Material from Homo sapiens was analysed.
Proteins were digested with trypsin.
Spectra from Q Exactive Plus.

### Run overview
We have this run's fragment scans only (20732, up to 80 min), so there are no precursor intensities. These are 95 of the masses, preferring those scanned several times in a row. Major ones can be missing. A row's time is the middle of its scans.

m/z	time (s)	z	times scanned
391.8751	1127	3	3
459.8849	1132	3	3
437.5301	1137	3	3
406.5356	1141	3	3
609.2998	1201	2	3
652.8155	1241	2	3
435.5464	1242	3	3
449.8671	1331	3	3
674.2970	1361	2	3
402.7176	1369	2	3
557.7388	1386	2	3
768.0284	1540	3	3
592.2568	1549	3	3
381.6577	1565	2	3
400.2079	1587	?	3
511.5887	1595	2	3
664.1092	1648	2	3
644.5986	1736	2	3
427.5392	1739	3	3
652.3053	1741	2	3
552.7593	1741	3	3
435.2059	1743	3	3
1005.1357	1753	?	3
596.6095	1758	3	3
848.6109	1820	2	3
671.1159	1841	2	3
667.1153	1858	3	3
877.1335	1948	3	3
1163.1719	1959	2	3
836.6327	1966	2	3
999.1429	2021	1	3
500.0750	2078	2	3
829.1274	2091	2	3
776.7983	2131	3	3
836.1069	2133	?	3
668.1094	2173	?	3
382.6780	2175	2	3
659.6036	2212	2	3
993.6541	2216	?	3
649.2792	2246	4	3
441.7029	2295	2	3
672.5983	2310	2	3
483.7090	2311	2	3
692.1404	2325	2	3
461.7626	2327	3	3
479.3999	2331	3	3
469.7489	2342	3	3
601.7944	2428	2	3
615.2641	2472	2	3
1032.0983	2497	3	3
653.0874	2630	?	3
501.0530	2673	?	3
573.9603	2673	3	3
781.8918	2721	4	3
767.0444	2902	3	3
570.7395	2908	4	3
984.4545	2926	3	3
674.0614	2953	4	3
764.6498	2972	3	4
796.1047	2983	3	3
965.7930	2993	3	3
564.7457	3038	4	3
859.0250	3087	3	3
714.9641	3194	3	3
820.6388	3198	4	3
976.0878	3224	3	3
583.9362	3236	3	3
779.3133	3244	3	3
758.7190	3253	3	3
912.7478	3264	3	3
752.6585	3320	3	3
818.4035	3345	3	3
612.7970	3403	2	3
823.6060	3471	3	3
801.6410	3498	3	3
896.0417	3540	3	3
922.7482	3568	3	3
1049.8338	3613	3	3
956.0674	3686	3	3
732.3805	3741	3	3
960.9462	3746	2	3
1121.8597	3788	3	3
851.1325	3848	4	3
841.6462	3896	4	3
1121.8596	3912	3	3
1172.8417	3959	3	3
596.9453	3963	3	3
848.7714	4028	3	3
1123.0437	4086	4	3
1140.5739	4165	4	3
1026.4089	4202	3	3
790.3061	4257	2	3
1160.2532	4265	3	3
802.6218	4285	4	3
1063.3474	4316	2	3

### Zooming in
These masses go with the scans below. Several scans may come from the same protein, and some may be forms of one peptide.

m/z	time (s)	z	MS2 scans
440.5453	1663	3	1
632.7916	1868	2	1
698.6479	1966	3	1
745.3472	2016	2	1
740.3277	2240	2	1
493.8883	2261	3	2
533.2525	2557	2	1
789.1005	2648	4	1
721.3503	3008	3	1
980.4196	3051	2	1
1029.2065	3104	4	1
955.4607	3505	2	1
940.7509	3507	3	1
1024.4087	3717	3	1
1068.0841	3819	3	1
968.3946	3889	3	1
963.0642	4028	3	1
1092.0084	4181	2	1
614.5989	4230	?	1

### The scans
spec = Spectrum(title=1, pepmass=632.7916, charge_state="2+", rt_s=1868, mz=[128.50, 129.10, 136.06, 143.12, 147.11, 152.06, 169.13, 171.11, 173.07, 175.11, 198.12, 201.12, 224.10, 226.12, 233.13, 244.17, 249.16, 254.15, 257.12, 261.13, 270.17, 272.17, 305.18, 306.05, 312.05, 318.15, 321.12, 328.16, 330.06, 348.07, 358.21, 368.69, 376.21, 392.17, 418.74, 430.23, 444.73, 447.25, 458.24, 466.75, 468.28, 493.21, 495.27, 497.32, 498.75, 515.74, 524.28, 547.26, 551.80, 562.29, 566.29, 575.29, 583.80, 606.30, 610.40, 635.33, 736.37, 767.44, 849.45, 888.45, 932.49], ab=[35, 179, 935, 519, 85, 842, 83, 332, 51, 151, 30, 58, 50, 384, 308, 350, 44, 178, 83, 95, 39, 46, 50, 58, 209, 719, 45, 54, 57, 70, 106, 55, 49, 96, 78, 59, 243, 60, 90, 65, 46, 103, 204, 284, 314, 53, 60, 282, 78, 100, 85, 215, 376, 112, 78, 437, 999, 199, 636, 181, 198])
Identified fragments:
736.37 → y7-H3PO4
318.15 → b3
849.45 → y8-H3PO4
143.12 → a2
635.33 → y6-H3PO4
583.80 → parent-H3PO4(2+)
244.17 → y2
171.11 → b2
498.75 → y9-H3PO4(2+)
233.13 → internal IM(+15.99)-CO
495.27 → y4
129.10 → y1-H2O
254.15 → b3-CH4SO
358.21 → y3
261.13 → internal IM(+15.99)
147.11 → y1
368.69 → y7-H3PO4(2+)
Candidates:
- GIM(+15.99)ITAS(+79.97)HNPK (confidence 85%)
- GIM(+15.99)IT(+79.97)ASHNPK (confidence 15%)
The fragments leave the site open.

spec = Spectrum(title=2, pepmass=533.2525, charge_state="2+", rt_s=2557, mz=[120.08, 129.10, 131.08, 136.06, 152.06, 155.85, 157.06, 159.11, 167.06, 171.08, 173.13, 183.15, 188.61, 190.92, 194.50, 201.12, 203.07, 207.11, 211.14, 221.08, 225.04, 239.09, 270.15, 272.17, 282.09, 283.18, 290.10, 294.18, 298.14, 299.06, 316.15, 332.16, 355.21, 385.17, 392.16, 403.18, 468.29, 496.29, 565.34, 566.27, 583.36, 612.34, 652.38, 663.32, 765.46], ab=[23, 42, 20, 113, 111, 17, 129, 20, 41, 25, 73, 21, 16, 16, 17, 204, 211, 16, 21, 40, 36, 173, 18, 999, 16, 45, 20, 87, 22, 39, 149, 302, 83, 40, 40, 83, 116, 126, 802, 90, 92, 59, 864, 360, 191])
Identified fragments:
272.17 → y2
652.38 → y6-H3PO4
565.34 → y5-H3PO4
663.32 → y5
332.16 → y5(2+)
203.07 → b2
201.12 → internal IS
765.46 → y7-H3PO4
316.15 → b3
468.29 → y4-H3PO4
566.27 → y4
355.21 → y3-H3PO4
403.18 → b4
173.13 → internal IS-CO
283.18 → y5-H3PO4(2+)
385.17 → b4-H2O
392.16 → internal PLT(+79.97)
298.14 → b3-H2O
211.14 → internal PL
183.15 → internal PL-CO
Candidates:
- SDISPLT(+79.97)PR (confidence 99%)

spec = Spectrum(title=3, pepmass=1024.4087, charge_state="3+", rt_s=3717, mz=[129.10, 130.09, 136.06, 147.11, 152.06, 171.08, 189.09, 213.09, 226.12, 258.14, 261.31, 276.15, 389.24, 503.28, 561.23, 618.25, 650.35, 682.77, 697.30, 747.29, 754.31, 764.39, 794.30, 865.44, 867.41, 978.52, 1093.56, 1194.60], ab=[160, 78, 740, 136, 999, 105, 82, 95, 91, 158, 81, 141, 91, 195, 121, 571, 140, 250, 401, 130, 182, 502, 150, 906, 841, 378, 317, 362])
Identified fragments:
865.44 → y7
867.41 → b8
764.39 → y6
697.30 → b6
978.52 → y8
1194.60 → y10
1093.56 → y9
503.28 → y4
754.31 → b7
129.10 → y1-H2O
258.14 → y2-H2O
276.15 → y2
650.35 → y5
147.11 → y1
171.08 → internal TS-H2O
389.24 → y3
189.09 → internal TS
130.09 → y1-NH3
Candidates:
- MADHLEGLS(+79.97)S(+79.97)DDEETSTDITNFNLEK (confidence 35%)
- MADHLEGLSS(+79.97)DDEET(+79.97)STDITNFNLEK (confidence 20%)
- MADHLEGLSS(+79.97)DDEETS(+79.97)TDITNFNLEK (confidence 15%)
- MADHLEGLS(+79.97)SDDEET(+79.97)STDITNFNLEK (confidence 10%)
- anything else (confidence 20%)
The fragments leave the site open.

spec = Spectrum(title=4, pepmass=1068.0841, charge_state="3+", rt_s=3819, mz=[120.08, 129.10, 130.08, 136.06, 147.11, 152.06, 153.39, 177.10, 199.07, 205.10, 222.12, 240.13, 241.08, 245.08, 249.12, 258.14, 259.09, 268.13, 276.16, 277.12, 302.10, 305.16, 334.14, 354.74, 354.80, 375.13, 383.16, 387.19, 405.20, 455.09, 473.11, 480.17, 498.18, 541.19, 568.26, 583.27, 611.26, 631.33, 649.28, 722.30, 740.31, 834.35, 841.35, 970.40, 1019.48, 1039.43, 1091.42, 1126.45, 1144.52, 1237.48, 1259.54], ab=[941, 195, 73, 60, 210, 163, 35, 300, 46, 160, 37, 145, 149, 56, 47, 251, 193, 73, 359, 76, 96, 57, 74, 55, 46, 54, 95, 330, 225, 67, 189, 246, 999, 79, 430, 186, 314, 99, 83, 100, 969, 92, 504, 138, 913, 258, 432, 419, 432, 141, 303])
Identified fragments:
498.18 → b5
740.31 → b7
120.08 → imm(F)
841.35 → y7
1144.52 → b10
568.26 → y4
1126.45 → y10-H3PO4
276.16 → y2
387.19 → y3-H2O
611.26 → b6
1259.54 → b11
177.10 → internal GF-CO
1039.43 → y9-H3PO4
258.14 → y2-H2O
480.17 → b5-H2O
405.20 → y3
147.11 → y1
129.10 → y1-H2O
259.09 → internal EE
583.27 → a6
205.10 → internal GF
241.08 → internal EE-H2O
240.13 → a3
970.40 → y8
722.30 → b7-H2O
302.10 → internal DEG
383.16 → b4
277.12 → internal FE
334.14 → internal GFE
130.08 → y1-NH3
268.13 → b3
245.08 → internal ED
249.12 → internal FE-CO
Candidates:
- (-17.03)-QGVDDIEKFEDEGAGFEESS(+79.97)ETGDYEEK (confidence 85%)
- (-17.03)-QGVDDIEKFEDEGAGFEES(+79.97)SETGDYEEK (confidence 15%)
The fragments leave the site open.

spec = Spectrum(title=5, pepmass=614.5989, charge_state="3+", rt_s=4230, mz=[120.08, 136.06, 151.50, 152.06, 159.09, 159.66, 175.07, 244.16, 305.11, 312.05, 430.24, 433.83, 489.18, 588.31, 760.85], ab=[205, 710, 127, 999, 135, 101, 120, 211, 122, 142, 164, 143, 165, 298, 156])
Identified fragments:
588.31 → y5
244.16 → y2
120.08 → imm(F)
430.24 → y3
159.09 → imm(W)
175.07 → b2
Candidates:
- SSSMS(+79.97)YVDGFIGTWPK (confidence 30%)
- SSSMSY(+79.97)VDGFIGTWPK (confidence 25%)
- SSS(+79.97)MSYVDGFIGTWPK (confidence 20%)
- anything else (confidence 25%)
The fragments leave the site open.

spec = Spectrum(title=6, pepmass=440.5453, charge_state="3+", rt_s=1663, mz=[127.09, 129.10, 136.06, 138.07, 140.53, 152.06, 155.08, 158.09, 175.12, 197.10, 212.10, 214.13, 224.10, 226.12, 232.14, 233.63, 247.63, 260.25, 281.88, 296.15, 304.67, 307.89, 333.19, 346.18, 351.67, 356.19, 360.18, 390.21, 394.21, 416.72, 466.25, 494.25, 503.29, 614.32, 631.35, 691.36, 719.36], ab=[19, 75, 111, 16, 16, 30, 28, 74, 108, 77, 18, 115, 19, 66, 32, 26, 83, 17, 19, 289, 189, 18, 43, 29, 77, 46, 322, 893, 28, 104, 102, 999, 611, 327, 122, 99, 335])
Identified fragments:
494.25 → b6-H3PO4
390.21 → y4
503.29 → y5
719.36 → b8-H3PO4
614.32 → y6-NH3
360.18 → b8-H3PO4(2+)
296.15 → b7-H3PO4(2+)
631.35 → y6
214.13 → b2
175.12 → y1
416.72 → b9-H3PO4(2+)
247.63 → b6-H3PO4(2+)
197.10 → b2-NH3
158.09 → y1-NH3
226.12 → internal PQ
356.19 → y7-NH3(2+)
333.19 → y3
232.14 → y2
155.08 → internal PG
127.09 → internal PG-CO
Candidates:
- GRPGS(+79.97)GPQLGTGR (confidence 99%)

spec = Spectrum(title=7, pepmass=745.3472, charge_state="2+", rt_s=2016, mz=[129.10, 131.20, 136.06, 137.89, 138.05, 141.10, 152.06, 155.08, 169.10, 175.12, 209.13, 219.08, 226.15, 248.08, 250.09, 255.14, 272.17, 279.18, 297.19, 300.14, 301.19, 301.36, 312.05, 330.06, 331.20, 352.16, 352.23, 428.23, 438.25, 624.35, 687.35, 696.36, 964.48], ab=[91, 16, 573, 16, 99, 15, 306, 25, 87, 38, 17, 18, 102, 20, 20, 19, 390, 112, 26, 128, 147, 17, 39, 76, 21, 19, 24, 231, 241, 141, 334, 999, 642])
Identified fragments:
696.36 → parent-H3PO4(2+)
964.48 → y9-H3PO4
272.17 → y2
438.25 → y4-H3PO4
428.23 → b4
624.35 → y6-H3PO4
300.14 → internal PAM
279.18 → b3-H2O
226.15 → b2
169.10 → internal PA
175.12 → y1
297.19 → b3
255.14 → y2-NH3
209.13 → b2-NH3
141.10 → internal PA-CO
Candidates:
- KPAMPQDSVPS(+79.97)PR (confidence 98%)

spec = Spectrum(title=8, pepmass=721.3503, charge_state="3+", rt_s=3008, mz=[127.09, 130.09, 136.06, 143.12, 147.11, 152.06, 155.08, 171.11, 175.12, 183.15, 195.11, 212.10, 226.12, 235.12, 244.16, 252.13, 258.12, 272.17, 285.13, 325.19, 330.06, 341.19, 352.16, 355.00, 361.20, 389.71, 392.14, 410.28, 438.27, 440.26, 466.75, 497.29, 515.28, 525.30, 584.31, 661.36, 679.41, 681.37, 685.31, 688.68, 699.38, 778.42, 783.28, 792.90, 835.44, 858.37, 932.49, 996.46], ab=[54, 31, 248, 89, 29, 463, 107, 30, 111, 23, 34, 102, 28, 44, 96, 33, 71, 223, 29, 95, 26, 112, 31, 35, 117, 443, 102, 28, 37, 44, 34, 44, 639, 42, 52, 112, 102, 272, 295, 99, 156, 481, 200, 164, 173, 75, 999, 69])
Identified fragments:
932.49 → y10
515.28 → y11(2+)
778.42 → y8
389.71 → y8(2+)
681.37 → y7
272.17 → y2
835.44 → y9
341.19 → y7(2+)
175.12 → y1
155.08 → internal GP
212.10 → internal PN
688.68 → parent-H3PO4(3+)
325.19 → b3
858.37 → b8-H2O
127.09 → internal GP-CO
584.31 → y6
440.26 → y4
525.30 → b5
438.27 → b4
466.75 → y10(2+)
195.11 → internal PP
252.13 → internal GPP
226.12 → internal GPA
183.15 → a2
Candidates:
- LPNLSS(+79.97)PSAEGPPGPPSGPAPR (confidence 85%)
- LPNLSSPS(+79.97)AEGPPGPPSGPAPR (confidence 10%)
The fragments leave the site open.

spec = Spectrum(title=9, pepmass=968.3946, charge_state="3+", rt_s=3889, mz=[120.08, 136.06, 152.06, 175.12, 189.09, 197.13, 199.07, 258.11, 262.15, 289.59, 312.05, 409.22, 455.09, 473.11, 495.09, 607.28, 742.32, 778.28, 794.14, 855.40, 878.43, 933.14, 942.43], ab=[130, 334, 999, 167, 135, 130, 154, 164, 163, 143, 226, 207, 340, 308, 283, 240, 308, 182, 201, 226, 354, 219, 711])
Identified fragments:
942.43 → y8
742.32 → y6
607.28 → y5-CH4SO
855.40 → y7
409.22 → y3
175.12 → y1
262.15 → y2
199.07 → b2-H2O
189.09 → a2
120.08 → imm(F)
Candidates:
- SEQSSMSIEFGQES(+79.97)PEQSLAM(+15.99)DFSR (confidence 45%)
- S(+79.97)EQSSMSIEFGQESPEQSLAM(+15.99)DFSR (confidence 25%)
- SEQS(+79.97)SMSIEFGQESPEQSLAM(+15.99)DFSR (confidence 10%)
- SEQSS(+79.97)MSIEFGQESPEQSLAM(+15.99)DFSR (confidence 5%)
- anything else (confidence 15%)
The fragments leave the site open.

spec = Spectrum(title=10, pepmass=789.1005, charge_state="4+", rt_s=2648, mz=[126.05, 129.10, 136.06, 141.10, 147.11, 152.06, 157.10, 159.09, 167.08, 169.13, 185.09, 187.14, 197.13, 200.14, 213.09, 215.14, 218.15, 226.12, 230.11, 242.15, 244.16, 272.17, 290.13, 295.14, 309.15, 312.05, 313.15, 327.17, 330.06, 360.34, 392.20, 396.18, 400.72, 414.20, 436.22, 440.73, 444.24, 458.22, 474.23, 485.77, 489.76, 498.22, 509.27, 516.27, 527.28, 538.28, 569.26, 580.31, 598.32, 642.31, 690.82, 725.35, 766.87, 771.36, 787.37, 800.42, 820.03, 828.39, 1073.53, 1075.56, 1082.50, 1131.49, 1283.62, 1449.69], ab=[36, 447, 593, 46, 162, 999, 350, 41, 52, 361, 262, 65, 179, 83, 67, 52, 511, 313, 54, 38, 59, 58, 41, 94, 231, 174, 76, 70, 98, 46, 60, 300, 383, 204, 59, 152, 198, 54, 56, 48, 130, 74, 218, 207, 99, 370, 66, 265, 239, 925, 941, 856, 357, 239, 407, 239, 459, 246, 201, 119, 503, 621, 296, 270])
Identified fragments:
642.31 → y12(2+)
725.35 → y14-H3PO4(2+)
1131.49 → y21-H3PO4(2+)
218.15 → y2
129.10 → y1-H2O
400.72 → y7(2+)
169.13 → internal PV-CO
157.10 → a2
226.12 → internal PQ
396.18 → b4-H2O
1283.62 → y12
1449.69 → y14-H3PO4
580.31 → b6-H2O
185.09 → b2
800.42 → y7
598.32 → b6
309.15 → internal PQT-H2O
509.27 → b5-H2O
414.20 → b4
444.24 → y4
197.13 → internal PV
147.11 → y1
527.28 → b5
295.14 → b3-H2O
200.14 → y2-H2O
313.15 → b3
498.22 → internal PVGED
327.17 → internal PQT
569.26 → internal PVGEDA
187.14 → internal TL-CO
392.20 → y7-NH3(2+)
230.11 → internal QT
215.14 → internal TL
167.08 → b2-H2O
Candidates:
- SPQTLAPVGEDAMKT(+79.97)PS(+79.97)PAAEDAREPEAK (confidence 90%)

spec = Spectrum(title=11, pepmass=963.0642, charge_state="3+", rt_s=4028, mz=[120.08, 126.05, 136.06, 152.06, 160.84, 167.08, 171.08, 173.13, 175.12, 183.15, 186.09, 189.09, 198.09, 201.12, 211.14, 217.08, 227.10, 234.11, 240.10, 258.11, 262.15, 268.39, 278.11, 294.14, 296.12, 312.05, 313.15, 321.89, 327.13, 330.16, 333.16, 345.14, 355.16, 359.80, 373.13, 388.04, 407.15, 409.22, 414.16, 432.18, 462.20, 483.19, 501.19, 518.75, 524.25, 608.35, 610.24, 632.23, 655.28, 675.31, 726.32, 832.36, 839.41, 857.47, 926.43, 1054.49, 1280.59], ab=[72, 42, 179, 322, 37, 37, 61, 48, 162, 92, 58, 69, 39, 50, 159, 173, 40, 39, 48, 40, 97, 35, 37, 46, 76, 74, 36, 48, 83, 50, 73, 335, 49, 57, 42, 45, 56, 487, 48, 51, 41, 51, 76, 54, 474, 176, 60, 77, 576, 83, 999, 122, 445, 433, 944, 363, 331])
Identified fragments:
726.32 → y6
926.43 → y8
655.28 → y5
409.22 → y3
524.25 → y4
839.41 → y7
1054.49 → y9
345.14 → b3
1280.59 → y11
217.08 → b2
175.12 → y1
262.15 → y2
675.31 → y12-H3PO4(2+)
327.13 → b3-H2O
632.23 → b6-H2O
501.19 → b5-H2O
333.16 → internal FGQ
120.08 → imm(F)
189.09 → a2
186.09 → internal GQ
518.75 → y9-H2O(2+)
330.16 → internal SIE
201.12 → internal SI
355.16 → internal PEQ
173.13 → internal SI-CO
414.16 → b4-H2O
240.10 → internal EQ-H2O
462.20 → internal EFGQ
227.10 → internal PE
258.11 → internal EQ
Candidates:
- SEQSSMSIEFGQES(+79.97)PEQSLAMDFSR (confidence 95%)

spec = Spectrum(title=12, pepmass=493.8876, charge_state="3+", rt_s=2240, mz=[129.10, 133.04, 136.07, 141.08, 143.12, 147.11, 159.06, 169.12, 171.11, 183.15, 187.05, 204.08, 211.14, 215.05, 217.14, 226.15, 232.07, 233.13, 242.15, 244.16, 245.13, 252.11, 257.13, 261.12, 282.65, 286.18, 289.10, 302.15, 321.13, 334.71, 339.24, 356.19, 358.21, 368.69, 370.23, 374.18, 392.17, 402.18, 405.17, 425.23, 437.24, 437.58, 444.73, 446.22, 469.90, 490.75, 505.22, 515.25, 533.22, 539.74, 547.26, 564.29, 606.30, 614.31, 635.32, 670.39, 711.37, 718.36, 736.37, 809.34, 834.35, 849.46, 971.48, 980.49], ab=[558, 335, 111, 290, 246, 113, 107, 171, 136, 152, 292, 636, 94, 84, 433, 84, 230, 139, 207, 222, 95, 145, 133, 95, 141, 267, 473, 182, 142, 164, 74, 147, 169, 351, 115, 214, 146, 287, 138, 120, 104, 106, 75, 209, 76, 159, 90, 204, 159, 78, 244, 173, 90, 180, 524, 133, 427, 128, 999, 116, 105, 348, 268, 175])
Against scan 1, this peptide measures about 215.07 Da heavier. Shared peaks include that scan's y1, y2 and y3. Moved by the same mass: that scan's b3 to 533.22 (b5 here).
Identified fragments:
736.37 → y7-H3PO4
204.08 → a2
129.10 → y1-H2O
635.32 → y6-H3PO4
289.10 → b3
217.14 → internal IM-CO
368.69 → y7-H3PO4(2+)
849.46 → y8-H3PO4
133.04 → a1
402.18 → b4
143.12 → internal GI-CO
232.07 → b2
244.16 → y2
374.18 → a4
302.15 → internal GIM
980.49 → y9-H3PO4
564.29 → y5-H3PO4
358.21 → y3
490.75 → y9-H3PO4(2+)
533.22 → b5
252.11 → internal HN
282.65 → y5-H3PO4(2+)
171.11 → internal GI
425.23 → y8-H3PO4(2+)
147.11 → y1
834.35 → y7
245.13 → internal IM
505.22 → a5
226.15 → y2-H2O
539.74 → y9(2+)
Candidates:
- C(+57.02)AGIMITAS(+79.97)HNPK (confidence 99%)

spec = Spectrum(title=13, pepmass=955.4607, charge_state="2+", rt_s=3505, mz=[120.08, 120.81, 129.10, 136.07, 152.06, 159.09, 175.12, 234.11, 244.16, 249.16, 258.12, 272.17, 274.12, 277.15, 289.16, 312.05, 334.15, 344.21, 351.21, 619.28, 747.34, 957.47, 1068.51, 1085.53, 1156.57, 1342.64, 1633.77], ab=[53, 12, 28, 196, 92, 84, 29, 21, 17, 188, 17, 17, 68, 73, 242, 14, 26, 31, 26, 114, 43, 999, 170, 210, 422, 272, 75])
Identified fragments:
957.47 → y8
1156.57 → y10
1342.64 → y11
289.16 → y2
1085.53 → y9
249.16 → a2
1068.51 → y9-NH3
619.28 → y5
159.09 → imm(W)
1633.77 → y14
277.15 → b2
120.08 → imm(F)
747.34 → y6
175.12 → y1
334.15 → internal FW
258.12 → internal WA
Candidates:
- YIGSFWAQPLQNTDNR (confidence 99%)

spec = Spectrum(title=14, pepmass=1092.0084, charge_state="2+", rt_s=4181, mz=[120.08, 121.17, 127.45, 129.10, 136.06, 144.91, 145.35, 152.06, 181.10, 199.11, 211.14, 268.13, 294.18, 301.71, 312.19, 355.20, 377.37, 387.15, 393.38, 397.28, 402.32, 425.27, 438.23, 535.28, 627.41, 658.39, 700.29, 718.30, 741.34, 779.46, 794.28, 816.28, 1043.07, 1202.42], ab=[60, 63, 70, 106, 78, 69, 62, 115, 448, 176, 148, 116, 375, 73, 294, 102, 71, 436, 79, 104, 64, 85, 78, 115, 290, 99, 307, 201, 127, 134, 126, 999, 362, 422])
Identified fragments:
816.28 → b8
387.15 → internal DPSS
1202.42 → b12
294.18 → internal PTL-H2O
312.19 → internal PTL
627.41 → y6
718.30 → b8-H3PO4
199.11 → b2-NH3
355.20 → internal PLGS
Candidates:
- KSS(+79.97)SSSGDPSSDPLGSPTLLAL (confidence 10%)
- KSSSSS(+79.97)GDPSSDPLGSPTLLAL (confidence 10%)
- KSSSS(+79.97)SGDPSSDPLGSPTLLAL (confidence 10%)
- KS(+79.97)SSSSGDPSSDPLGSPTLLAL (confidence 10%)
- anything else (confidence 60%)
The fragments leave the site open.

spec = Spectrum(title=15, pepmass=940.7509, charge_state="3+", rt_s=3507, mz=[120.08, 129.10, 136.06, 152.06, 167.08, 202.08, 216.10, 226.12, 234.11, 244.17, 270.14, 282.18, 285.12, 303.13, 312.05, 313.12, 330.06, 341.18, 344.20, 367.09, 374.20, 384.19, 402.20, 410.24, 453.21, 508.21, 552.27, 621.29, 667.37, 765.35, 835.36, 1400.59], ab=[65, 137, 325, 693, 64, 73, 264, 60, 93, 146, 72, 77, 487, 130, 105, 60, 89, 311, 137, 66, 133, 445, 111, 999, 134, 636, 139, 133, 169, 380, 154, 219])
Identified fragments:
410.24 → y4-H3PO4
508.21 → y4
285.12 → b3-H2O
384.19 → b4-H2O
765.35 → y7
216.10 → b2
1400.59 → y13
667.37 → y7-H3PO4
244.17 → y2
129.10 → y1-H2O
621.29 → y5
374.20 → a4
303.13 → b3
402.20 → b4
202.08 → internal NS
120.08 → imm(F)
Candidates:
- TNSVISVC(+57.02)SSSNLAGNDDSFGSLPS(+79.97)PK (confidence 90%)

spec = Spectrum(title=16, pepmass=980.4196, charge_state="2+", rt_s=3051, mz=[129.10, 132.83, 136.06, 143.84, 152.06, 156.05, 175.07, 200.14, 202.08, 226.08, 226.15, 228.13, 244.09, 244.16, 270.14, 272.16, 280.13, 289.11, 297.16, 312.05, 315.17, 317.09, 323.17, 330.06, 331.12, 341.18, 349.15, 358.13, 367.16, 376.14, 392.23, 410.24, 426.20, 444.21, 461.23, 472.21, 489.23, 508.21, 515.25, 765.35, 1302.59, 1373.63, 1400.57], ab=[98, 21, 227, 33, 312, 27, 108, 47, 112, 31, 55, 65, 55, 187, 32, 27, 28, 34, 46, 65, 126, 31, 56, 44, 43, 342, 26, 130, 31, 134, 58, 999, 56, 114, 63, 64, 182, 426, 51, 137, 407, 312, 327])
Against scan 15, the neutral mass is about 860.41 Da lighter. The peaks in common include scan 15's y2, y4, y7 and y13.
Identified fragments:
410.24 → y4-H3PO4
508.21 → y4
1302.59 → y13-H3PO4
1400.57 → y13
1373.63 → y14-H3PO4
244.16 → y2
489.23 → b5
765.35 → y7
376.14 → b4
358.13 → b4-H2O
315.17 → internal SNL
202.08 → internal SN
175.07 → b2
129.10 → y1-H2O
228.13 → internal NL
472.21 → b5-NH3
461.23 → a5
226.15 → y2-H2O
244.09 → b3-H2O
200.14 → internal NL-CO
297.16 → internal SNL-H2O
289.11 → internal SSN
Candidates:
- SSSNLAGNDDSFGSLPS(+79.97)PK (confidence 90%)

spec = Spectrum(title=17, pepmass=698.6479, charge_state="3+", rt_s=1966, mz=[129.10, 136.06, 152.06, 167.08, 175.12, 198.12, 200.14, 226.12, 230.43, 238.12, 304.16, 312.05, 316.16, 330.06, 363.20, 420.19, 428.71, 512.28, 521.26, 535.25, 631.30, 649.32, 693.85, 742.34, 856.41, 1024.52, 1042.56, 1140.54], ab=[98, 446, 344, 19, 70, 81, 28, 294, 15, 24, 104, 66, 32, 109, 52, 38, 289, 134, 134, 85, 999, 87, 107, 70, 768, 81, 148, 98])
Identified fragments:
631.30 → y5
856.41 → y7
226.12 → internal PQ
428.71 → y7(2+)
512.28 → b5-H3PO4
693.85 → y13-H3PO4(2+)
304.16 → y2
1140.54 → b11-H3PO4
535.25 → b10-H3PO4(2+)
198.12 → internal PQ-CO
175.12 → y1
742.34 → y6-NH3
420.19 → y7-NH3(2+)
316.16 → y5(2+)
200.14 → b2
Candidates:
- AKTQT(+79.97)PPVS(+79.97)PAPQPTEER (confidence 70%)
- AKT(+79.97)QTPPVS(+79.97)PAPQPTEER (confidence 15%)
The fragments leave the site open.

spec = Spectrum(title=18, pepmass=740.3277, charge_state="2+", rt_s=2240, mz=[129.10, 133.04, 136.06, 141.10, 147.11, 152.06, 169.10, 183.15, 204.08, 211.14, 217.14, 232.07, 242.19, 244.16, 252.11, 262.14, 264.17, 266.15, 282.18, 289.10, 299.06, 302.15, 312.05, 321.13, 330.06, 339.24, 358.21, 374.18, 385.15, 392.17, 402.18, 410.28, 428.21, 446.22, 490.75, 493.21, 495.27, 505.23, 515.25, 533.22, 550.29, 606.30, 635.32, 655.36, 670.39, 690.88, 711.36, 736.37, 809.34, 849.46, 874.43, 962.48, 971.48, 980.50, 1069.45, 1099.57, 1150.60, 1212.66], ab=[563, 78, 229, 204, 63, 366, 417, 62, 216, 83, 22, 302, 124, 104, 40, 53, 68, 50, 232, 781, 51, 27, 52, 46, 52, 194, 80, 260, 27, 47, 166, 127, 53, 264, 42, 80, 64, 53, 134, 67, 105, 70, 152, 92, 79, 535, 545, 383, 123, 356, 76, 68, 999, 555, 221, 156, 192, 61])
Same neutral mass as scan 12, in a different charge state and at about the same time. Shared peaks include that scan's b2, b3, b4, b5, y1, y2 and y3.
Identified fragments:
289.10 → b3
129.10 → y1-H2O
980.50 → y9-H3PO4
736.37 → y7-H3PO4
849.46 → y8-H3PO4
232.07 → b2
374.18 → a4
204.08 → a2
1150.60 → y11-H3PO4
402.18 → b4
635.32 → y6-H3PO4
244.16 → y2
358.21 → y3
133.04 → a1
533.22 → b5
495.27 → y4
147.11 → y1
505.23 → a5
490.75 → y9-H3PO4(2+)
302.15 → internal GIM
Candidates:
- C(+57.02)AGIMITAS(+79.97)HNPK (confidence 90%)
- C(+57.02)AGIMIT(+79.97)ASHNPK (confidence 5%)
The fragments leave the site open.

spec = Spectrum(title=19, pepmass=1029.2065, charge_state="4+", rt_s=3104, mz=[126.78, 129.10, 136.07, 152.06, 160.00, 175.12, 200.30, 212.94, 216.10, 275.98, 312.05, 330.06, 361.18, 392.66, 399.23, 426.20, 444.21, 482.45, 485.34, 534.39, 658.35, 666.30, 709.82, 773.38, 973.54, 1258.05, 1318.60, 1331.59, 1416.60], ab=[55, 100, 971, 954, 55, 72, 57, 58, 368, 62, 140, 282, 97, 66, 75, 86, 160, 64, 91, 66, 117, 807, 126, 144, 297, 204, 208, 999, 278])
Identified fragments:
1331.59 → y12
666.30 → y12(2+)
216.10 → b2
1258.05 → b24-H2O(2+)
773.38 → y7
709.82 → y13(2+)
658.35 → y6
129.10 → y1-H2O
Candidates:
- QSPDHPT(+79.97)VGAGVLHITEN(+0.98)GPTEVDYSPSDMQDSSLSHK (confidence 40%)
- anything else (confidence 60%)

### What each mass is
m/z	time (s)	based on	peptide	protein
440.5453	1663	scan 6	GRPGS(+79.97)GPQLGTGR	GIPC1
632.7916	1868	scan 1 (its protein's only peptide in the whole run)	GIM(+15.99)ITAS(+79.97)HNPK (site uncertain)	PGM2 (rests on one peptide)
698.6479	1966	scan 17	AKTQT(+79.97)PPVS(+79.97)PAPQPTEER (site uncertain)	CTTN
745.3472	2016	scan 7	KPAMPQDSVPS(+79.97)PR	ACLY
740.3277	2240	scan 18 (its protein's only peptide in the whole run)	C(+57.02)AGIMITAS(+79.97)HNPK (site uncertain)	PGM2 (rests on one peptide)
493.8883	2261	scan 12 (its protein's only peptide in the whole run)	C(+57.02)AGIMITAS(+79.97)HNPK	PGM2 (rests on one peptide)
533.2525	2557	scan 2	SDISPLT(+79.97)PR	MAP1B
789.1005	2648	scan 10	SPQTLAPVGEDAMKT(+79.97)PS(+79.97)PAAEDAREPEAK	SYMPK
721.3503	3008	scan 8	LPNLSS(+79.97)PSAEGPPGPPSGPAPR (site uncertain)	TOM1
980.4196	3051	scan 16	SSSNLAGNDDSFGSLPS(+79.97)PK	DLC1
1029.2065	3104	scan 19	QSPDHPT(+79.97)VGAGVLHITEN(+0.98)GPTEVDYSPSDMQDSSLSHK (only a guess)	MAP1B, if the peptide is right
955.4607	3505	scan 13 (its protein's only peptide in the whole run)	YIGSFWAQPLQNTDNR	EHD4 (rests on one peptide)
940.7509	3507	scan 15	TNSVISVC(+57.02)SSSNLAGNDDSFGSLPS(+79.97)PK	DLC1
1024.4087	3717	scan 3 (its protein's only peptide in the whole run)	MADHLEGLS(+79.97)S(+79.97)DDEETSTDITNFNLEK (site uncertain)	PAXBP1 (rests on one peptide)
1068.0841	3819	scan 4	(-17.03)-QGVDDIEKFEDEGAGFEESS(+79.97)ETGDYEEK (site uncertain)	MAP1B
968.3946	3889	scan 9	SEQSSMSIEFGQES(+79.97)PEQSLAM(+15.99)DFSR (only a guess)	MAP1B, if the peptide is right
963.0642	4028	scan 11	SEQSSMSIEFGQES(+79.97)PEQSLAMDFSR	MAP1B
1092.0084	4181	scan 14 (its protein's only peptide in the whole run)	KSS(+79.97)SSSGDPSSDPLGSPTLLAL (only a guess)	FOSL1, if the peptide is right (rests on one peptide)
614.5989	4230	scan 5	SSSMS(+79.97)YVDGFIGTWPK (only a guess)	CAMSAP2, if the peptide is right

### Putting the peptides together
- Scans 1, 12 and 18: 2 peptides of Phosphopentomutase (PGM2, Q96G03). These scans cover residues 157-169 of its 612 residues.
- Scans 2, 4 and 11: 3 peptides of Microtubule-associated protein 1B (MAP1B, P46821). These scans cover residues 918-945, 1640-1664 and 1782-1790 of its 2468 residues. Scans 9 and 19 may belong here too.
- Scans 15 and 16: 2 peptides of Rho GTPase-activating protein 7 (DLC1, Q96QB1). These scans cover residues 618-644 of its 1528 residues.